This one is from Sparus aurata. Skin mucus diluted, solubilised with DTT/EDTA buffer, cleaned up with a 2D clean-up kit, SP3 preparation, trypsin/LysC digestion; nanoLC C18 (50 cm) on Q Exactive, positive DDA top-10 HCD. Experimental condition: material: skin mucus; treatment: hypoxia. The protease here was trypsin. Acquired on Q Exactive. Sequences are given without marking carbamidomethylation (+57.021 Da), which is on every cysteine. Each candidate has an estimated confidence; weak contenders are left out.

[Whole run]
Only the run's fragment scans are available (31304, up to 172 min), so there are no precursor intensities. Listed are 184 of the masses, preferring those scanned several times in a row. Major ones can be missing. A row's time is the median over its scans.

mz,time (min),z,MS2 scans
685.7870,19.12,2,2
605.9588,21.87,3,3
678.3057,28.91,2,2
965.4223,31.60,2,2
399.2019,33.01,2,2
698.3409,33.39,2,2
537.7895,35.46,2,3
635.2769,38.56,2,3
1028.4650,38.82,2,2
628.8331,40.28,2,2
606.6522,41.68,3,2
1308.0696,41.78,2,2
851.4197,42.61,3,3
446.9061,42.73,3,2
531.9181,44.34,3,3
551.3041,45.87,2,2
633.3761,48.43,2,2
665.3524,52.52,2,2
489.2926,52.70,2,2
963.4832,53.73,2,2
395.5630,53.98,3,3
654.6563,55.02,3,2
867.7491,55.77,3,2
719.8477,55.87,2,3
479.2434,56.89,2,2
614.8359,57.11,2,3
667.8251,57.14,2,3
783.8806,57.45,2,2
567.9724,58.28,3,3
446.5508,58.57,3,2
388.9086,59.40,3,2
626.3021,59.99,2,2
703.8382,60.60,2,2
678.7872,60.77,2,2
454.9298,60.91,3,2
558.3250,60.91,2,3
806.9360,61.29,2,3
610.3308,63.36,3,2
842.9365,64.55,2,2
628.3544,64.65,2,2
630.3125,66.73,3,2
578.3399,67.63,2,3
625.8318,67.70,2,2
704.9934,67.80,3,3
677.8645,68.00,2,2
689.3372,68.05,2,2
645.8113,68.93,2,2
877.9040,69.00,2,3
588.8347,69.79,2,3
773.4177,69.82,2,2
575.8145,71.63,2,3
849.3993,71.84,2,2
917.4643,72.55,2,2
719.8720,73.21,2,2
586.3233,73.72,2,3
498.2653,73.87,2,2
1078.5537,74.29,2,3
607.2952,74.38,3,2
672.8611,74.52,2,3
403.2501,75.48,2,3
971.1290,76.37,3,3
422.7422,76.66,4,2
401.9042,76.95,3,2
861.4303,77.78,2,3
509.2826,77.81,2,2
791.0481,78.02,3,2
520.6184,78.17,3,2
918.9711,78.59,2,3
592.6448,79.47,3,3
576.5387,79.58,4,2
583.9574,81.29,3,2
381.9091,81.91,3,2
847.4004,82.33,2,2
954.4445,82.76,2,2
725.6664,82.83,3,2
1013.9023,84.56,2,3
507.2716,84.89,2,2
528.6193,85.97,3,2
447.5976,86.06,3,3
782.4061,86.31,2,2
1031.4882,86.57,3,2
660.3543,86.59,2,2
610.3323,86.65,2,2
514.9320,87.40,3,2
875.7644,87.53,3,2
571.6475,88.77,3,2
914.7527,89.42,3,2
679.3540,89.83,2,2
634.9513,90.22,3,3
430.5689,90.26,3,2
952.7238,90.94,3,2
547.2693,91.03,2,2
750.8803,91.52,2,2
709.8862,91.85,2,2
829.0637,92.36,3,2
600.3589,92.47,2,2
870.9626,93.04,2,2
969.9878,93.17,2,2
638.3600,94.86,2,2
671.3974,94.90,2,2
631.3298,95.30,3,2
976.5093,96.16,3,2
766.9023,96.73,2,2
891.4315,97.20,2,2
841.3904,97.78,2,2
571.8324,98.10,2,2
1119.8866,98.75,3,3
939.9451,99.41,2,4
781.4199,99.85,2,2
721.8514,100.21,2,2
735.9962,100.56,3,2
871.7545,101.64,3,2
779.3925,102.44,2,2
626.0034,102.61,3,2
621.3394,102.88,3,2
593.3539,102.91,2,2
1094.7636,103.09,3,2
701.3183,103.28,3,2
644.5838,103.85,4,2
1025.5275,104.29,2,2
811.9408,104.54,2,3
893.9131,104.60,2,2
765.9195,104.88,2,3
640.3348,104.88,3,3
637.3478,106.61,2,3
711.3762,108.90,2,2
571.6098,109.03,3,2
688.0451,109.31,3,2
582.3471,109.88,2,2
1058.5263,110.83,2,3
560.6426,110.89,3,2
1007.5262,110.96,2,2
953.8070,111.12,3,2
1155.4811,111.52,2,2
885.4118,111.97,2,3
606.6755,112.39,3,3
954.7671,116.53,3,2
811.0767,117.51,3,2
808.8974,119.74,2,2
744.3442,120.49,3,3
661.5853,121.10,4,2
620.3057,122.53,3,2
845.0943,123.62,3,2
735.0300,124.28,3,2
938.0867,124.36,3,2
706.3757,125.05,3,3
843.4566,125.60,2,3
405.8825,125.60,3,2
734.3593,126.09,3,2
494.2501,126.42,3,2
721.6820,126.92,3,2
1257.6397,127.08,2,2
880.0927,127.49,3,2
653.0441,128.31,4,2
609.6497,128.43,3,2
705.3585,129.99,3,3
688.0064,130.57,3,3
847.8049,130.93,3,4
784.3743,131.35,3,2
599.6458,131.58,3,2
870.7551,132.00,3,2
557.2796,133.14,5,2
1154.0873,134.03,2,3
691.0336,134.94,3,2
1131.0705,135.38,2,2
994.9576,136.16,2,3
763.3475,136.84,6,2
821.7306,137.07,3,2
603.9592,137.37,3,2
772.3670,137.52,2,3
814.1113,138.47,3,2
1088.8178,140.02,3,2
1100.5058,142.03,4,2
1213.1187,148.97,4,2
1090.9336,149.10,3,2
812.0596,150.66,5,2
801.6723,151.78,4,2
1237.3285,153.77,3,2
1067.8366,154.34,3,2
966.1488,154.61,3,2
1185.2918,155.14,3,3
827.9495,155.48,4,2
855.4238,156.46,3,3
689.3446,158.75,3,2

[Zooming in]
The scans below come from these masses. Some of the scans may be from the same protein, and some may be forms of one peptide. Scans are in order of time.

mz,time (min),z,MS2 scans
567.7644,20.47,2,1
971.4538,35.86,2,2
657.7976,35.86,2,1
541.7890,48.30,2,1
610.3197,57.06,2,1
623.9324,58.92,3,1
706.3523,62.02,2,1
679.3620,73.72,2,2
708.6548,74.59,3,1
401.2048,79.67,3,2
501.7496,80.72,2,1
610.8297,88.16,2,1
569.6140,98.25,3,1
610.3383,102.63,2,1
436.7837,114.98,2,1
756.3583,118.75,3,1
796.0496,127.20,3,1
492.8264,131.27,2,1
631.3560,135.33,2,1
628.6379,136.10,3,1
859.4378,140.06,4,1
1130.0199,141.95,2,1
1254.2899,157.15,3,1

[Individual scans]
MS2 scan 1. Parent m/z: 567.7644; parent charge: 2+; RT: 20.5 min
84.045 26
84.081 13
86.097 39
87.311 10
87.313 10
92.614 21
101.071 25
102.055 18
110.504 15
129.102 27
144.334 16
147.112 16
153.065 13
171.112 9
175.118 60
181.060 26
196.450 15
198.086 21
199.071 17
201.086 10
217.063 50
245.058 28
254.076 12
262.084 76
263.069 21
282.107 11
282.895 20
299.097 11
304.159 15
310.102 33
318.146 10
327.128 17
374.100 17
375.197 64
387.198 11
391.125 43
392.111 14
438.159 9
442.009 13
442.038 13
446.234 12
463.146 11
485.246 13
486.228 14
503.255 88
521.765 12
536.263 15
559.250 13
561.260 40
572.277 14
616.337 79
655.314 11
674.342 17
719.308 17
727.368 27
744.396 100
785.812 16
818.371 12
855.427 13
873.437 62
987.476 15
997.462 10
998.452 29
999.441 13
Peptide call: M(ox)NEQLQAER [0.99]
Protein: GTPase IMAP family member 7-like (LOC115591705, A0A671V9X4)
Fragment ions: {"84.045": "Imm-E-H2O", "86.097": "Imm-L/I", "101.071": "Imm-Q", "102.055": "Imm-E", "175.118": "y1", "198.086": "b2-CH4SO", "201.086": "internal AE", "245.058": "b2-NH3", "262.084": "b2", "304.159": "y2", "327.128": "b3-CH4SO", "374.100": "b3-NH3", "375.197": "y3", "391.125": "b3", "485.246": "y4-H2O", "486.228": "y4-NH3", "503.255": "y4", "559.250": "prec-NH3++", "616.337": "y5", "727.368": "y6-NH3", "744.396": "y6", "855.427": "y7-H2O", "873.437": "y7", "987.476": "y8"}

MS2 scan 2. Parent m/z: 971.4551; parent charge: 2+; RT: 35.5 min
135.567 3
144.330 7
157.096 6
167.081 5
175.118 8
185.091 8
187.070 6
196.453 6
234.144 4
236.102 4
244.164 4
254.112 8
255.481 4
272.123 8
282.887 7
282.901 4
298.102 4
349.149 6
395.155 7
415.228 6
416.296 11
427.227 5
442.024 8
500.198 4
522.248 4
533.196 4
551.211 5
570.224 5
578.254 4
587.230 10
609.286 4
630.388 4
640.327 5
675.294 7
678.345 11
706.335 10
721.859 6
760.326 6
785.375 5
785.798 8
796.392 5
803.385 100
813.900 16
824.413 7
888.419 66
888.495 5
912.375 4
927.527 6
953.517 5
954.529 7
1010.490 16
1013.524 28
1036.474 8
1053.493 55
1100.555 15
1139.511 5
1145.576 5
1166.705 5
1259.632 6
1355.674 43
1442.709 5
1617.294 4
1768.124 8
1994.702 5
Peptide call: EGEPSSPGTSPLPPSSNSSK [0.99]
Protein: Eukaryotic translation initiation factor 4B (EIF4B, A0A671XHA2)
Fragment ions: {"157.096": "internal PS-CO", "167.081": "internal PS-H2O", "185.091": "internal PS", "187.070": "b2", "234.144": "y2", "254.112": "internal PSS-H2O", "272.123": "internal PSS", "298.102": "b3-H2O", "395.155": "b4-H2O", "500.198": "b5", "522.248": "y5", "587.230": "b6", "609.286": "y6", "678.345": "y14++", "706.335": "y7", "721.859": "y15++", "785.375": "y8-H2O", "803.385": "y8", "813.900": "y17++", "1013.524": "y10", "1100.555": "y11", "1139.511": "b12", "1355.674": "y14", "1442.709": "y15"}

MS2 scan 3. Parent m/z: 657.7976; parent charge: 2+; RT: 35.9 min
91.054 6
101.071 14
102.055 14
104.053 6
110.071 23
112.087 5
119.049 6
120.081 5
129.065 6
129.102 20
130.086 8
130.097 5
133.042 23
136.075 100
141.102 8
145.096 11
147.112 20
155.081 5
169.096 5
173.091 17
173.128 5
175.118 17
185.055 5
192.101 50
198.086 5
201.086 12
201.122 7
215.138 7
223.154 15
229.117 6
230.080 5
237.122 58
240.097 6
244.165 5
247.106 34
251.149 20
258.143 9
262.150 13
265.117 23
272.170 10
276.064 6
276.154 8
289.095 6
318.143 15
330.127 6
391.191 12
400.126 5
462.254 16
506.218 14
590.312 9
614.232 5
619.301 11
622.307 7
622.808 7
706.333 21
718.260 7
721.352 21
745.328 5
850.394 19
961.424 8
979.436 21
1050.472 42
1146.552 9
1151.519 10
Peptide call: YTAEEMQSVEK [0.99]
Protein: a variant or close relative of GTPase IMAP family member 7-like (LOC115591705, A0A671V9X4)
Fragment ions: {"101.071": "Imm-Q", "102.055": "Imm-E", "104.053": "Imm-M", "129.102": "y1-H2O", "130.086": "y1-NH3", "136.075": "Imm-Y", "145.096": "internal TA-CO", "147.112": "y1", "155.081": "internal TA-H2O", "173.091": "internal TA", "201.086": "internal AE", "201.122": "internal VE-CO", "229.117": "internal VE", "237.122": "a2", "247.106": "b2-H2O", "258.143": "y2-H2O", "265.117": "b2", "276.154": "y2", "318.143": "b3-H2O", "330.127": "internal AEE", "462.254": "y4", "590.312": "y5", "721.352": "y6", "850.394": "y7", "961.424": "y8-H2O", "979.436": "y8", "1050.472": "y9", "1151.519": "y10"}

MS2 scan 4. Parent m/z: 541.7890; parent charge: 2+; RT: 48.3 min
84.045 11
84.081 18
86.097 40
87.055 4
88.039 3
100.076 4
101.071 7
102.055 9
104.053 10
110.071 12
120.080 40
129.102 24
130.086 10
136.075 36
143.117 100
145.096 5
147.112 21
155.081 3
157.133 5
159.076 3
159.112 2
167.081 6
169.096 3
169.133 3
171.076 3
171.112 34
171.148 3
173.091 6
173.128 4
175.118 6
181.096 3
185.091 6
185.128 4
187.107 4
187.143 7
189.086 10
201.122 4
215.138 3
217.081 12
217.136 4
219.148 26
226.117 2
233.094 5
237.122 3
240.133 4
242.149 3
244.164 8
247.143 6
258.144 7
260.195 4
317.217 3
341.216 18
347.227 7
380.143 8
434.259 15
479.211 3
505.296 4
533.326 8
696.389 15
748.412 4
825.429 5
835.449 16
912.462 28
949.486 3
Peptide call: AVSEYVSSIK [0.99]
Protein: Family with sequence similarity 120 member C (FAM120C, A0A671VDP7)
Fragment ions: {"84.045": "Imm-E-H2O", "84.081": "Imm-K-NH3", "86.097": "Imm-L/I", "102.055": "Imm-E", "129.102": "y1-H2O", "130.086": "y1-NH3", "136.075": "Imm-Y", "143.117": "a2", "147.112": "y1", "159.112": "internal VS-CO", "169.096": "internal VS-H2O", "171.112": "b2", "173.128": "internal SI-CO", "187.107": "internal VS", "189.086": "internal SE-CO", "201.122": "internal SI", "217.081": "internal SE", "240.133": "b3-H2O", "258.144": "b3", "260.195": "y2", "347.227": "y3", "380.143": "internal SEY", "434.259": "y4", "479.211": "internal VSEY", "533.326": "y5", "696.389": "y6", "825.429": "y7", "912.462": "y8"}
Likely interfering peptide: VFSGSVSTGLK [z=2] - b2 247.143, y3 317.217, y5 505.296, y8 748.412, y9 835.449

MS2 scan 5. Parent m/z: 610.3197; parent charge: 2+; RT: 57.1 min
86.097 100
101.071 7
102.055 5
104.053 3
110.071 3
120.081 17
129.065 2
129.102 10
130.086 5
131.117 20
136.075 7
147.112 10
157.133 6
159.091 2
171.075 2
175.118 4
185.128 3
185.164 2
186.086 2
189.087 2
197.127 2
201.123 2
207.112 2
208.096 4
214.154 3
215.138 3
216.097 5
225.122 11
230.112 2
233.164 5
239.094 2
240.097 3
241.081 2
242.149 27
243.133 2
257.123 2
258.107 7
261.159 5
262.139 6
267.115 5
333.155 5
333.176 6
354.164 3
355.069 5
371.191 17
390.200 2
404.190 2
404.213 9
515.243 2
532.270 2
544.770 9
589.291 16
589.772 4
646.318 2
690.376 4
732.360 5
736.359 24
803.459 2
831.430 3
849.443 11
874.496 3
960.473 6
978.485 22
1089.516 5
Peptide call: IQEIFGQAADK [0.99]
Protein: GTPase IMAP family member 7-like (LOC115591705, A0A671V9X4)
Fragment ions: {"86.097": "Imm-L/I", "101.071": "Imm-Q", "102.055": "Imm-E", "120.081": "Imm-F", "129.102": "y1-H2O", "130.086": "y1-NH3", "147.112": "y1", "186.086": "internal GQ", "214.154": "a2", "215.138": "internal EI-CO", "225.122": "b2-NH3", "230.112": "internal QE-CO", "233.164": "internal IF-CO", "240.097": "internal QE-H2O", "242.149": "b2", "243.133": "internal EI", "257.123": "internal GQA", "258.107": "internal QE", "261.159": "internal IF", "262.139": "y2", "333.155": "internal FGQ", "333.176": "y3", "354.164": "b3-NH3", "371.191": "b3", "390.200": "internal EIF", "404.190": "internal FGQA", "404.213": "y4", "515.243": "y5-NH3", "532.270": "y5", "544.770": "y10-H2O++", "589.291": "y6", "736.359": "y7", "831.430": "y8-H2O", "849.443": "y8", "960.473": "y9-H2O", "978.485": "y9", "1089.516": "y10-NH3"}

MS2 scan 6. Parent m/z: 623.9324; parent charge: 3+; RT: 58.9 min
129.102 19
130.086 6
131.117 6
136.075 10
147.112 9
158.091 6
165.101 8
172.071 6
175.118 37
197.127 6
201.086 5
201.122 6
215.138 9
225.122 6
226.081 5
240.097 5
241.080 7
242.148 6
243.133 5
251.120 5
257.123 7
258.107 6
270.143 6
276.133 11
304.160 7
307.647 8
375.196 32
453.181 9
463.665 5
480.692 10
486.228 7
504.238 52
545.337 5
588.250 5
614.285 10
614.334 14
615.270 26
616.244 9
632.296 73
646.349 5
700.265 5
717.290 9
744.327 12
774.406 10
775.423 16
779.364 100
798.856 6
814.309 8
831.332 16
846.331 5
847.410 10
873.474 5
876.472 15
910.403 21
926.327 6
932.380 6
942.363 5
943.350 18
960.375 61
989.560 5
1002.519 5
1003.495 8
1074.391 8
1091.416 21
Peptide call: NGGSHYTNEMFQEAER [0.99]
Protein: GTPase IMAP family member 7-like (LOC115591705, A0A671V9X4)
Fragment ions: {"136.075": "Imm-Y", "158.091": "y1-NH3", "172.071": "b2", "175.118": "y1", "201.086": "internal EA", "240.097": "internal QE-H2O", "258.107": "internal QE", "276.133": "internal FQ", "304.160": "y2", "307.647": "y5-H2O++", "375.196": "y3", "453.181": "b5", "480.692": "b9++", "486.228": "y4-H2O", "504.238": "y4", "588.250": "a6", "614.285": "y5-H2O", "615.270": "y5-NH3", "616.244": "b6", "632.296": "y5", "700.265": "b7-NH3", "717.290": "b7", "779.364": "y6", "814.309": "b8-NH3", "831.332": "b8", "910.403": "y7", "932.380": "a9", "942.363": "b9-H2O", "943.350": "b9-NH3", "960.375": "b9", "1074.391": "b10-NH3", "1091.416": "b10"}

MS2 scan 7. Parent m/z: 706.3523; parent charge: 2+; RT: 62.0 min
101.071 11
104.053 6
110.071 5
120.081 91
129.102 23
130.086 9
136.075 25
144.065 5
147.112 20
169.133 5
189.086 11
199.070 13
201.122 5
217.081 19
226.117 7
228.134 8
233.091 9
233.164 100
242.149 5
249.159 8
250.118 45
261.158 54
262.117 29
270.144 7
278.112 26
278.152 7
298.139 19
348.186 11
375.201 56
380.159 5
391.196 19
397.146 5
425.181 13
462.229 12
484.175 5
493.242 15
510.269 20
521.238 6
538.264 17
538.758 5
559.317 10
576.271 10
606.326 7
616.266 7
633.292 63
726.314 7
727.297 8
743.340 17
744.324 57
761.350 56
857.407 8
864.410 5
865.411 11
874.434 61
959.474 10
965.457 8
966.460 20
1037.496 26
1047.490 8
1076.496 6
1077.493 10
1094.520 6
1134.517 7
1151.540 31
Peptide call: LFNYIQGNNSNK [0.99]
Protein: Heme binding protein 2 (HEBP2, A0A671XDL5)
Fragment ions: {"101.071": "Imm-Q", "120.081": "Imm-F", "129.102": "y1-H2O", "130.086": "y1-NH3", "136.075": "Imm-Y", "147.112": "y1", "233.164": "a2", "242.149": "internal IQ", "250.118": "internal NY-CO", "261.158": "b2", "262.117": "internal FN", "278.112": "internal NY", "348.186": "y3", "375.201": "b3", "391.196": "internal NYI", "425.181": "internal FNY", "462.229": "y4", "510.269": "a4", "521.238": "b4-NH3", "538.264": "b4", "576.271": "y5", "616.266": "y6-NH3", "633.292": "y6", "743.340": "y7-H2O", "744.324": "y7-NH3", "761.350": "y7", "857.407": "y8-NH3", "874.434": "y8", "1037.496": "y9", "1047.490": "b9-NH3", "1134.517": "b10-NH3", "1151.540": "b10"}

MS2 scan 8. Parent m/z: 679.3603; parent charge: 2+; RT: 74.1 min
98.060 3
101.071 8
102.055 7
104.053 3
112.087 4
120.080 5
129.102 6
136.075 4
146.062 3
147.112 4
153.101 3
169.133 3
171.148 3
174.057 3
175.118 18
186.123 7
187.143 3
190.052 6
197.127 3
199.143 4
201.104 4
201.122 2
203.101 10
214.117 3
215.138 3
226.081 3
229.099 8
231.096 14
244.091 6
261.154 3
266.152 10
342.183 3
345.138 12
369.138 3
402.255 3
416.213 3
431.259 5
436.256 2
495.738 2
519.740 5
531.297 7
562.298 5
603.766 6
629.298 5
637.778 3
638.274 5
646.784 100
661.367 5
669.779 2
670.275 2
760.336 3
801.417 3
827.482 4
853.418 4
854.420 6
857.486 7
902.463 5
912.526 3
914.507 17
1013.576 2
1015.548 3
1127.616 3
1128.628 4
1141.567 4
Peptide call: TENVGPVVMGLNK [0.99]
Protein: RNA helicase (LOC115578451, A0A671Z2Y9)
Fragment ions: {"102.055": "Imm-E", "104.053": "Imm-M", "129.102": "y1-H2O", "147.112": "y1", "203.101": "a2", "231.096": "b2", "261.154": "y2", "345.138": "b3", "431.259": "y4", "562.298": "y5", "661.367": "y6", "857.486": "y8", "914.507": "y9", "1013.576": "y10", "1127.616": "y11", "1128.628": "y11 isotope"}

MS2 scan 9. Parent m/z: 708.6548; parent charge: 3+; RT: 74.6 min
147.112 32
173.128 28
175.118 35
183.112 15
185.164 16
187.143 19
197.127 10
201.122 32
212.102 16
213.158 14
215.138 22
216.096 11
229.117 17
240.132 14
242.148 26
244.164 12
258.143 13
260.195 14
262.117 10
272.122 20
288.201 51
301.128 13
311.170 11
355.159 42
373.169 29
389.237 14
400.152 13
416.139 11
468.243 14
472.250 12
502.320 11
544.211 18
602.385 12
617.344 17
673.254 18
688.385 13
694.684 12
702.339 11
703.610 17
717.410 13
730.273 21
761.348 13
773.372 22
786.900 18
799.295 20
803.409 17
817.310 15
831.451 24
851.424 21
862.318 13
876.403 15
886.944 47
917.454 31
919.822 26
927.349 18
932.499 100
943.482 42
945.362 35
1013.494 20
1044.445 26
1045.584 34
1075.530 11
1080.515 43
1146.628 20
Peptide call: HYNEEGSQVYNDADILEK [0.99]
Protein: Protein polybromo-1 (pbrm1l, A0A671VR53)
Fragment ions: {"147.112": "y1", "258.143": "y2-H2O", "301.128": "b2", "389.237": "y3", "400.152": "b7-H2O++", "416.139": "internal NDAD", "502.320": "y4", "544.211": "b4", "617.344": "y5", "673.254": "b5", "688.385": "y6", "730.273": "b6", "799.295": "b7-H2O", "803.409": "y7", "817.310": "b7", "917.454": "y8", "927.349": "b8-H2O", "945.362": "b8", "1080.515": "y9"}

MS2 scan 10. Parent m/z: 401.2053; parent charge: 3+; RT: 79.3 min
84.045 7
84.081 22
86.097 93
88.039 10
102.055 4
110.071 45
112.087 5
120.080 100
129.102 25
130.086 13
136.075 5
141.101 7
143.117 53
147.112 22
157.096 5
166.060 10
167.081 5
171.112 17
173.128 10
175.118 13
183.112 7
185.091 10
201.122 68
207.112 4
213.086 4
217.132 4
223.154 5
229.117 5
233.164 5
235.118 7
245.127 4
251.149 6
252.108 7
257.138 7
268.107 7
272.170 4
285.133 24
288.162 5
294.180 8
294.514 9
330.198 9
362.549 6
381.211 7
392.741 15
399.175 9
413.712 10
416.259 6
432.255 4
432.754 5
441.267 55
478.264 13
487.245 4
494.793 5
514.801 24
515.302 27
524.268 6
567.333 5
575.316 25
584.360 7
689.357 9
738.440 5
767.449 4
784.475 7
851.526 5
Peptide call: DLFHNPPSFK [0.99]
Protein: Apoptosis inhibitor 5 (API5, A0A671XXL9)
Fragment ions: {"84.081": "Imm-K-NH3", "86.097": "Imm-L/I", "88.039": "a1", "110.071": "Imm-H", "120.080": "Imm-F", "129.102": "y1-H2O", "130.086": "y1-NH3", "147.112": "y1", "157.096": "internal PS-CO", "167.081": "internal PS-H2O", "185.091": "internal PS", "201.122": "a2", "229.117": "b2", "252.108": "internal HN", "257.138": "internal FH-CO", "285.133": "internal FH", "288.162": "y5++", "294.180": "y2", "381.211": "y3", "399.175": "internal FHN", "413.712": "y7++", "478.264": "y4", "487.245": "y8++", "575.316": "y5", "689.357": "y6"}

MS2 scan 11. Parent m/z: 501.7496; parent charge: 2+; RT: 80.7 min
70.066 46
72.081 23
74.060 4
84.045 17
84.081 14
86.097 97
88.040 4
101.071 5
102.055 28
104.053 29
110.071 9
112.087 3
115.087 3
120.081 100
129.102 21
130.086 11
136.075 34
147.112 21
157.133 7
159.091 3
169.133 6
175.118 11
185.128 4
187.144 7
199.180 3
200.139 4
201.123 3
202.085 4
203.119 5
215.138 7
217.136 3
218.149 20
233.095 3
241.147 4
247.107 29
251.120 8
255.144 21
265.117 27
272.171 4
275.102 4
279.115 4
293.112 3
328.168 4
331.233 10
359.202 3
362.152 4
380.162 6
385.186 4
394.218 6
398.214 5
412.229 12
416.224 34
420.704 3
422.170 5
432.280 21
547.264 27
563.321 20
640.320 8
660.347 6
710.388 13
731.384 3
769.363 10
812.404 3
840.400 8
Peptide call: EYFMTLAK [0.99]
Protein: Deoxycytidylate deaminase (A0A671XA58)
Fragment ions: {"74.060": "Imm-T", "84.045": "Imm-E-H2O", "84.081": "Imm-K-NH3", "86.097": "Imm-L/I", "102.055": "a1", "104.053": "Imm-M", "120.081": "Imm-F", "129.102": "y1-H2O", "130.086": "y1-NH3", "136.075": "Imm-Y", "147.112": "y1", "157.133": "internal LA-CO", "185.128": "internal LA", "187.144": "internal TL-CO", "200.139": "y2-H2O", "201.123": "y2-NH3", "215.138": "internal TL", "218.149": "y2", "233.095": "internal MT", "251.120": "internal FM-CO", "265.117": "a2", "275.102": "b2-H2O", "279.115": "internal FM", "293.112": "b2", "331.233": "y3", "362.152": "internal FMT-H2O", "380.162": "internal FMT", "422.170": "b3-H2O", "432.280": "y4", "563.321": "y5", "710.388": "y6"}

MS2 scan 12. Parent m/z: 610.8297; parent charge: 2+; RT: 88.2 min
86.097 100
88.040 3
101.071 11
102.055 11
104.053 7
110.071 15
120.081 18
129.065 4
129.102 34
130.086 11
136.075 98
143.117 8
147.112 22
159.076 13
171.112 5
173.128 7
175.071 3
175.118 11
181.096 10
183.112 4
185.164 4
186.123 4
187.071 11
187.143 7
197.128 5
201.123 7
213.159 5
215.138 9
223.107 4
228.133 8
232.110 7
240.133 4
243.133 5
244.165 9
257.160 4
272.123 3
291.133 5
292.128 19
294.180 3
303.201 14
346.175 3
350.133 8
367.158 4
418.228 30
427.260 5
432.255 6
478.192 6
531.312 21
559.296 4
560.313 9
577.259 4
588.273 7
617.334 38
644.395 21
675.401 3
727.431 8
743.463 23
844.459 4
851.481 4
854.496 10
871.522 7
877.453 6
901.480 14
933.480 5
Peptide call: DAYQVILN(deam)GVK [0.99]
Protein: Apoptosis inhibitor 5 (API5, A0A671XXL9)
Fragment ions: {"86.097": "Imm-L/I", "88.040": "a1", "101.071": "Imm-Q", "129.102": "y1-H2O", "130.086": "y1-NH3", "136.075": "Imm-Y", "147.112": "y1", "159.076": "a2", "185.164": "internal VI-CO", "187.071": "b2", "213.159": "internal VI", "228.133": "internal QV", "272.123": "internal N(deam)GV", "292.128": "internal YQ", "303.201": "y3", "350.133": "b3", "418.228": "y4", "478.192": "b4", "531.312": "y5", "577.259": "b5", "644.395": "y6", "743.463": "y7", "854.496": "y8-NH3", "871.522": "y8"}

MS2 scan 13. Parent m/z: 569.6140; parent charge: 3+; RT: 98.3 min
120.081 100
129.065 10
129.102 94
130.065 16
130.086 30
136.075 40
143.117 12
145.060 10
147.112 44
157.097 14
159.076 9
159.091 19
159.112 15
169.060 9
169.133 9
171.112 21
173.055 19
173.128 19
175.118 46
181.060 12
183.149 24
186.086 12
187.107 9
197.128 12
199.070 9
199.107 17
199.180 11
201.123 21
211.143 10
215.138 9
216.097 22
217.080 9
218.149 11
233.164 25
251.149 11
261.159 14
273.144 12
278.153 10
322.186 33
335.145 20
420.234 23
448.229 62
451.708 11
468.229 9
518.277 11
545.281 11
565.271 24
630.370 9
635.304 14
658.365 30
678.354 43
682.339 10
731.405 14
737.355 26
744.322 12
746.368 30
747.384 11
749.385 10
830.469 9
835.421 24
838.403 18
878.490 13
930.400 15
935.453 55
Peptide call: SQQERDWVLNEFR [0.99]
Protein: a variant or close relative of RNA helicase (DDX5, A0A671TY49)
Fragment ions: {"120.081": "Imm-F", "159.091": "Imm-W", "175.118": "y1", "199.070": "b2-NH3", "216.097": "b2", "322.186": "y2", "565.271": "y4", "678.354": "y5", "682.339": "y10++", "737.355": "y11-H2O++", "744.322": "b6", "746.368": "y11++", "930.400": "b7"}

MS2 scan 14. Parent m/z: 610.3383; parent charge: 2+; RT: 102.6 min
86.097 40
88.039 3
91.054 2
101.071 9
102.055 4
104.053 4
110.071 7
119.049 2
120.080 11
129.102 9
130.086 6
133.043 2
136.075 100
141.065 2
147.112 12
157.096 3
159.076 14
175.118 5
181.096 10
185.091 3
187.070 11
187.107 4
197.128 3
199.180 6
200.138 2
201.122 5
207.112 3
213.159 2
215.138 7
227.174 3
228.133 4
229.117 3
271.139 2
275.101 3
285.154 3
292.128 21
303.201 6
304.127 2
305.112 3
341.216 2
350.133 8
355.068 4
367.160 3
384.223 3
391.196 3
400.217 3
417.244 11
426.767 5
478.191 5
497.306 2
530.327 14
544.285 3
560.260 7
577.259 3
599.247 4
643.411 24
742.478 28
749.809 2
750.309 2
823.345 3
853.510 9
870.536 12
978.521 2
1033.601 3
Against scan 12, the neutral mass is about 0.98 Da lighter. The peaks in common include that scan's b2, b3, b4, b5, y1 and y3. Shifted by that mass: scan 12's y4 to 417.244, y5 to 530.327, y6 to 643.411, y7 to 742.478, y8 to 870.536.
Peptide call: DAYQVILNGVK [0.99]
Protein: Apoptosis inhibitor 5 (API5, A0A671XXL9)
Fragment ions: {"86.097": "Imm-L/I", "88.039": "a1", "101.071": "Imm-Q", "129.102": "y1-H2O", "130.086": "y1-NH3", "136.075": "Imm-Y", "147.112": "y1", "157.096": "internal GV", "159.076": "a2", "187.070": "b2", "199.180": "internal IL-CO", "200.138": "internal QV-CO", "213.159": "internal VI", "227.174": "internal IL", "228.133": "internal QV", "271.139": "internal NGV", "285.154": "internal LNG", "292.128": "internal YQ", "303.201": "y3", "341.216": "internal QVI", "350.133": "b3", "384.223": "internal LNGV", "391.196": "internal YQV", "400.217": "y4-NH3", "417.244": "y4", "478.191": "b4", "530.327": "y5", "577.259": "b5", "643.411": "y6", "742.478": "y7", "853.510": "y8-NH3", "870.536": "y8", "1033.601": "y9"}

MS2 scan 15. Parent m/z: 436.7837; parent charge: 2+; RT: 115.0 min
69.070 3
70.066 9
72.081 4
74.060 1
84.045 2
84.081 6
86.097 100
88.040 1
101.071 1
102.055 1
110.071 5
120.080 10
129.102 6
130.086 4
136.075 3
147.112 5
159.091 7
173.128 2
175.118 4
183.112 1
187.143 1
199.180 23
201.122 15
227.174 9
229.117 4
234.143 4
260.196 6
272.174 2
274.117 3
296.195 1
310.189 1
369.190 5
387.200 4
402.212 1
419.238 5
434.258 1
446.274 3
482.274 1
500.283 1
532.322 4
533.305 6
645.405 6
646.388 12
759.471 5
Peptide call: ILISWLK [0.99]
Protein: Epoxide hydrolase 2, cytoplasmic (LOC115577027, A0A671Z0Y3)
Fragment ions: {"84.081": "Imm-K-NH3", "86.097": "Imm-L/I", "129.102": "y1-H2O", "130.086": "y1-NH3", "147.112": "y1", "159.091": "Imm-W", "173.128": "internal IS-CO", "183.112": "internal IS-H2O", "199.180": "a2", "201.122": "internal IS", "227.174": "b2", "260.196": "y2", "274.117": "internal SW", "369.190": "internal ISW-H2O", "387.200": "internal ISW", "446.274": "y3", "500.283": "internal LISW", "533.305": "y4", "646.388": "y5", "759.471": "y6"}

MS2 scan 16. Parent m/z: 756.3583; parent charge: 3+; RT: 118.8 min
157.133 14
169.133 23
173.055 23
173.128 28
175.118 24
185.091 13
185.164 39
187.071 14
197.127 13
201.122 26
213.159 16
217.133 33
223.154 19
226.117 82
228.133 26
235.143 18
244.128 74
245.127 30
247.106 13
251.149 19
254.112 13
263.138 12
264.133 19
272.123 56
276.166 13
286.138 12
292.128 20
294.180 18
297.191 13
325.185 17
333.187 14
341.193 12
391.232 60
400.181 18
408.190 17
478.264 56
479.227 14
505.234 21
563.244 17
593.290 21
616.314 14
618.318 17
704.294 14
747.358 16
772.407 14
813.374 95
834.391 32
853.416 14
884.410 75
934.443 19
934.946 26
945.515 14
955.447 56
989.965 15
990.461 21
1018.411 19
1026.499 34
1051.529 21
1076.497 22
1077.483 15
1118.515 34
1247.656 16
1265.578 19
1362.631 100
Peptide call: DGVQYVDKPFYAAGYDSPFK [0.99]
Protein: Heme binding protein 2 (HEBP2, A0A671XDL5)
Fragment ions: {"173.055": "b2", "185.091": "internal SP", "217.133": "internal PF-CO", "228.133": "internal VQ", "235.143": "internal YV-CO", "244.128": "a3", "245.127": "internal PF", "254.112": "b3-H2O", "263.138": "internal YV", "264.133": "internal QY-CO", "272.123": "b3", "292.128": "internal QY", "294.180": "y2", "391.232": "y3", "400.181": "b4", "408.190": "internal PFY", "478.264": "y4", "479.227": "internal PFYA", "563.244": "b5", "593.290": "y5", "747.358": "b14-H2O++", "813.374": "y7", "884.410": "y8", "934.443": "y16++", "934.946": "y16++ isotope", "955.447": "y9", "989.965": "y17-NH3++", "990.461": "y17-NH3++ isotope", "1118.515": "y10", "1265.578": "y11", "1362.631": "y12"}

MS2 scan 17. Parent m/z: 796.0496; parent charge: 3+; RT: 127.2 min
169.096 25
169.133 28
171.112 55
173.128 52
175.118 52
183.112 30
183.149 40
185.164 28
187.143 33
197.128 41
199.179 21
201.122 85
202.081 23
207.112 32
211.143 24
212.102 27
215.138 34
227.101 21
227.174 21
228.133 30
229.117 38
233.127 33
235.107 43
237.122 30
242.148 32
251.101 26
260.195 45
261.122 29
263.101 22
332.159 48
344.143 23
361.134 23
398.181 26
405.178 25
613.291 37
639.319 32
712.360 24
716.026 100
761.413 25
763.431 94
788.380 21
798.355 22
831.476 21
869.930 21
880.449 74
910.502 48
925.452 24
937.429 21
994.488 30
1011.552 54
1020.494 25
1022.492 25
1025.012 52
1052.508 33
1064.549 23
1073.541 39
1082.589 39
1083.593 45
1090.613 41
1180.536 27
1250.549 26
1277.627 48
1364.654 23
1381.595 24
Peptide call: IDDPYAISFSPWNPAVHEEAK [0.99]
Protein: Akt interacting protein (AKTIP, A0A671WE61)
Fragment ions: {"201.122": "a2", "229.117": "b2", "332.159": "internal PYA", "344.143": "b3", "398.181": "internal PWN", "613.291": "y5", "639.319": "y11++", "712.360": "y6", "788.380": "b7", "880.449": "y8", "994.488": "y9", "1277.627": "y11", "1364.654": "y12"}

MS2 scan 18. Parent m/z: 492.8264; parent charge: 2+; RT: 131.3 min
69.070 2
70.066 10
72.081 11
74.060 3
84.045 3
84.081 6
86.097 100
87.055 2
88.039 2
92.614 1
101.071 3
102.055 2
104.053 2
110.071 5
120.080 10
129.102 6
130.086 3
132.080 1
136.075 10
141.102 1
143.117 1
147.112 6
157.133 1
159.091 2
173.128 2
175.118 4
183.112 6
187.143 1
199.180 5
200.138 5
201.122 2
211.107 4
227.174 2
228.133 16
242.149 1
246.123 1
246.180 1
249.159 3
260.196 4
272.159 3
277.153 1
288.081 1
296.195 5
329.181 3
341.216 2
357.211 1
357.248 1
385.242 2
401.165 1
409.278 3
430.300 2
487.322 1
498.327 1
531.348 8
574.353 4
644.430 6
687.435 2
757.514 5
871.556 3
Peptide call: LNLLTGLLK [0.99]
Protein: 2-oxoadipate dehydrogenase complex component E1 (DHTKD1, A0A671UUT2)
Fragment ions: {"74.060": "Imm-T", "84.081": "Imm-K-NH3", "86.097": "Imm-L/I", "87.055": "Imm-N", "129.102": "y1-H2O", "130.086": "y1-NH3", "147.112": "y1", "199.180": "internal LL-CO", "200.138": "a2", "211.107": "b2-NH3", "227.174": "internal LL", "228.133": "b2", "260.196": "y2", "272.159": "internal LTG", "341.216": "b3", "385.242": "internal LLTG", "430.300": "y4", "531.348": "y5", "644.430": "y6", "757.514": "y7", "871.556": "y8"}

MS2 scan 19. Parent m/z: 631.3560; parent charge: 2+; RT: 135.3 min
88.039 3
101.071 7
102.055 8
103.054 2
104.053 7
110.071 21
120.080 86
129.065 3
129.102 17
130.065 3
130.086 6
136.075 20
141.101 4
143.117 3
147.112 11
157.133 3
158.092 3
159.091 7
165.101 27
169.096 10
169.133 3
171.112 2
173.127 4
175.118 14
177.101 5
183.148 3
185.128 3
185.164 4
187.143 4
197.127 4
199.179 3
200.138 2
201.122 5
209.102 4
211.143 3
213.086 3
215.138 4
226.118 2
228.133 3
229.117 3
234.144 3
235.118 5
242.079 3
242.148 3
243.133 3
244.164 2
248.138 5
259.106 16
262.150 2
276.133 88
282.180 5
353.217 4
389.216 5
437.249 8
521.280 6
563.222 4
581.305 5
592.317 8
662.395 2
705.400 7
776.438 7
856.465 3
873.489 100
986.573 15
Peptide call: FQIPALAAAGFR [0.99]
Protein: Epoxide hydrolase 2, cytoplasmic (LOC115577027, A0A671Z0Y3)
Fragment ions: {"101.071": "Imm-Q", "120.080": "Imm-F", "129.065": "internal AG", "141.101": "internal PA-CO", "157.133": "internal AL-CO", "158.092": "y1-NH3", "169.096": "internal PA", "175.118": "y1", "183.148": "internal IP-CO", "185.128": "internal AL", "211.143": "internal IP", "242.148": "internal QI", "248.138": "a2", "259.106": "b2-NH3", "276.133": "b2", "282.180": "internal IPA", "353.217": "internal PALA", "389.216": "b3", "437.249": "y9++", "521.280": "y5", "592.317": "y6", "705.400": "y7", "776.438": "y8", "856.465": "y9-NH3", "873.489": "y9", "986.573": "y10"}

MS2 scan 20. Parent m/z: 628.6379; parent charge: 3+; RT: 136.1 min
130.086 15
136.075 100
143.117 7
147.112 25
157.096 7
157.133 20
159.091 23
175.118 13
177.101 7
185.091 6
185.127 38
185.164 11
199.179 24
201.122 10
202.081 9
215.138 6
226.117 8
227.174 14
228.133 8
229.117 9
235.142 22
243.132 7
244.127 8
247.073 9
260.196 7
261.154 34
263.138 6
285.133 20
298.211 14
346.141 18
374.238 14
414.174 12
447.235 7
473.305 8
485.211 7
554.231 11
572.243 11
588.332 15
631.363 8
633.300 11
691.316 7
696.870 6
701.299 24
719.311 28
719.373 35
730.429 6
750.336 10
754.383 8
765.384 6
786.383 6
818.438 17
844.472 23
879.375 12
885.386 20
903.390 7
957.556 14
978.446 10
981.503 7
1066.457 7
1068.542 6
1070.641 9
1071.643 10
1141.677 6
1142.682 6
Peptide call: FHEASFPSYVMDVINK [0.99]
Protein: RNA helicase (DDX5, A0A671TY49)
Fragment ions: {"130.086": "y1-NH3", "136.075": "Imm-Y", "147.112": "y1", "157.096": "internal PS-CO", "185.091": "internal PS", "228.133": "internal IN", "235.142": "internal YV-CO", "244.127": "y2-NH3", "247.073": "internal MD", "261.154": "y2", "263.138": "internal YV", "285.133": "b2", "346.141": "internal VMD", "374.238": "y3", "414.174": "b3", "473.305": "y4", "485.211": "b4", "554.231": "b5-H2O", "572.243": "b5", "588.332": "y5", "691.316": "a6", "701.299": "b6-H2O", "719.311": "b6", "719.373": "y6", "818.438": "y7", "885.386": "b8-H2O", "903.390": "b8", "981.503": "y8", "1066.457": "b9", "1068.542": "y9"}

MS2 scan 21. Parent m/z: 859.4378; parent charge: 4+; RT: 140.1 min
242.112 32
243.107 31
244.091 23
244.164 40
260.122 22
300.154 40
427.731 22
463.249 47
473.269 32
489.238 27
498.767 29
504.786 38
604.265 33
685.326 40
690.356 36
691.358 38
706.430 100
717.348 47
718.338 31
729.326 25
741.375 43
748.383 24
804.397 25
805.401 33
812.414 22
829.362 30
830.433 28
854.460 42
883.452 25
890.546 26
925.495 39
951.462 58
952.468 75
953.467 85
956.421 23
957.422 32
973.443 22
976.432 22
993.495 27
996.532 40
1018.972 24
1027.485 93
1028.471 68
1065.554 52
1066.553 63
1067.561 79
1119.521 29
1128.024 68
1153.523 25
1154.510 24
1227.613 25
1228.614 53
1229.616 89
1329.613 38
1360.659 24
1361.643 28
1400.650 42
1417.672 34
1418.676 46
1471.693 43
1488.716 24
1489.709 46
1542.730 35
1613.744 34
Peptide call: IADLEAQLAAALGGSPNTQAAAASTLAQSHEEAEK [0.90]
Protein: Protein phosphatase 1 regulatory subunit 21 (PPP1R21, A0A671YQL8)
Fragment ions: {"242.112": "internal GSP", "260.122": "internal AST", "300.154": "b3", "685.326": "y20+++", "741.375": "b7", "829.362": "y7", "854.460": "b8", "925.495": "b9", "957.422": "y8", "996.532": "b10", "1018.972": "y20-NH3++", "1027.485": "y20++", "1067.561": "b11", "1119.521": "y23-NH3++", "1128.024": "y23++", "1329.613": "y12", "1400.650": "y13", "1471.693": "y14", "1542.730": "y15"}

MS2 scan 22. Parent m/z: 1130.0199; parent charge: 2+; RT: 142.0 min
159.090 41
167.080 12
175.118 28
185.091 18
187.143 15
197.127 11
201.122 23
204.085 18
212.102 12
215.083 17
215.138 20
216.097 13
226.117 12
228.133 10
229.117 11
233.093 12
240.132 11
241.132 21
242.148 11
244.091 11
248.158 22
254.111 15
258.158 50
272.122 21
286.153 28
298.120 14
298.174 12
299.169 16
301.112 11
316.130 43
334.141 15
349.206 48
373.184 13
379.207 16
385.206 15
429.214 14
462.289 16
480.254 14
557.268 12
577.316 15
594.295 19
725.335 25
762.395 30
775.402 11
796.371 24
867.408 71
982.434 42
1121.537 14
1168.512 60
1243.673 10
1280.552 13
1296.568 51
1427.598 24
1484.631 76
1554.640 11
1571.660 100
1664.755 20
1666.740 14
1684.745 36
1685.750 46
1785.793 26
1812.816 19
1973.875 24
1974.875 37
Peptide call: WVSTTLSGMQWDAAMNTGFR [0.99]
Protein: Heme binding protein 2 (HEBP2, A0A671XDL5)
Fragment ions: {"159.090": "Imm-W", "175.118": "y1", "187.143": "internal TL-CO", "197.127": "internal TL-H2O", "201.122": "internal LS", "215.138": "internal TL", "216.097": "internal NT", "258.158": "a2", "286.153": "b2", "373.184": "b3", "379.207": "y3", "480.254": "y4", "557.268": "b5-H2O", "594.295": "y5", "725.335": "y6", "796.371": "y7", "867.408": "y8", "982.434": "y9", "1168.512": "y10", "1296.568": "y11", "1427.598": "y12", "1484.631": "y13", "1554.640": "y14-NH3", "1571.660": "y14", "1666.740": "y15-H2O", "1684.745": "y15", "1685.750": "y15 isotope", "1785.793": "y16", "1973.875": "y18", "1974.875": "y18 isotope"}

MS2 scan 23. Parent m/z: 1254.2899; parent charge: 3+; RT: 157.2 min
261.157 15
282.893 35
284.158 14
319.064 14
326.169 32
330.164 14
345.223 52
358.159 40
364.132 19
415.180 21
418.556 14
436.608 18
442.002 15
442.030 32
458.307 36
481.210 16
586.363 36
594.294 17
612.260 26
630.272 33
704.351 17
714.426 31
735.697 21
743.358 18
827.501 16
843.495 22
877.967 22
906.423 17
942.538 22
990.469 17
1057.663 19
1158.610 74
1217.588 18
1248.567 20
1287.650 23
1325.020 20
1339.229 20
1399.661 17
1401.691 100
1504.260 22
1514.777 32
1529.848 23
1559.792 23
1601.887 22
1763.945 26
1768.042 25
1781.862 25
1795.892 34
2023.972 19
Peptide call: YSMVLFTGGDLLEDSTIQEFLNESEDLQQLVAR [0.90]
Protein: GTPase IMAP family member 7-like (LOC115591705, A0A671V9X4)
Fragment ions: {"345.223": "y3", "358.159": "internal LED", "364.132": "b3-H2O", "458.307": "y4", "481.210": "b4", "586.363": "y5", "594.294": "b5", "714.426": "y6", "827.501": "y7", "942.538": "y8", "1158.610": "y10", "1287.650": "y11", "1401.691": "y12", "1514.777": "y13"}

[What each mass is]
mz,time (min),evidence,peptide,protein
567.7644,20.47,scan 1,M(ox)NEQLQAER,GTPase IMAP family member 7-like (A0A671V9X4)
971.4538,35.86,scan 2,EGEPSSPGTSPLPPSSNSSK,EIF4B
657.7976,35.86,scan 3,YTAEEMQSVEK,a variant or close relative of GTPase IMAP family member 7-like (A0A671V9X4)
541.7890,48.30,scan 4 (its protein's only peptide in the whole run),AVSEYVSSIK,FAM120C (rests on one peptide)
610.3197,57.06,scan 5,IQEIFGQAADK,GTPase IMAP family member 7-like (A0A671V9X4)
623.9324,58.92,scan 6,NGGSHYTNEMFQEAER,GTPase IMAP family member 7-like (A0A671V9X4)
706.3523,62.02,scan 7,LFNYIQGNNSNK,HEBP2
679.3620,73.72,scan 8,TENVGPVVMGLNK,RNA helicase (A0A671Z2Y9)
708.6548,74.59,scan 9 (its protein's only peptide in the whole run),HYNEEGSQVYNDADILEK,pbrm1l (rests on one peptide)
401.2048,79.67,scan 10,DLFHNPPSFK,API5
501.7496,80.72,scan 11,EYFMTLAK,Deoxycytidylate deaminase (A0A671XA58)
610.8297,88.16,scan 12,DAYQVILN(deam)GVK,API5
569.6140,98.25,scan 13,SQQERDWVLNEFR,a variant or close relative of DDX5
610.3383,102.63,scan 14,DAYQVILNGVK,API5
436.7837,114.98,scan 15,ILISWLK,"Epoxide hydrolase 2, cytoplasmic (A0A671Z0Y3)"
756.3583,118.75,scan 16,DGVQYVDKPFYAAGYDSPFK,HEBP2
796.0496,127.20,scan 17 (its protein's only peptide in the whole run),IDDPYAISFSPWNPAVHEEAK,AKTIP (rests on one peptide)
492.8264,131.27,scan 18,LNLLTGLLK,DHTKD1
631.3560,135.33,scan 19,FQIPALAAAGFR,"Epoxide hydrolase 2, cytoplasmic (A0A671Z0Y3)"
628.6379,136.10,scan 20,FHEASFPSYVMDVINK,DDX5
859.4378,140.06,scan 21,IADLEAQLAAALGGSPNTQAAAASTLAQSHEEAEK,PPP1R21
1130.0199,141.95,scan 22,WVSTTLSGMQWDAAMNTGFR,HEBP2
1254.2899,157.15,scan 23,YSMVLFTGGDLLEDSTIQEFLNESEDLQQLVAR,GTPase IMAP family member 7-like (A0A671V9X4)

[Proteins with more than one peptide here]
- Scans 1, 3, 5, 6 and 23: 5 peptides of GTPase IMAP family member 7-like (LOC115591705, A0A671V9X4) or of its close relatives.
- Scans 7, 16 and 22: 3 peptides of Heme binding protein 2 (HEBP2, A0A671XDL5). These scans cover residues 39-58, 60-71 and 156-175 of its 191 residues.
- Scans 10, 12 and 14: 2 peptides of Apoptosis inhibitor 5 (API5, A0A671XXL9). These scans cover residues 28-38 and 429-438 of its 535 residues.
- Scans 13 and 20: 2 peptides of RNA helicase (DDX5, A0A671TY49) or of its close relatives.
- Scans 15 and 19: 2 peptides of Epoxide hydrolase 2, cytoplasmic (LOC115577027, A0A671Z0Y3). These scans cover residues 275-286 and 540-546 of its 561 residues.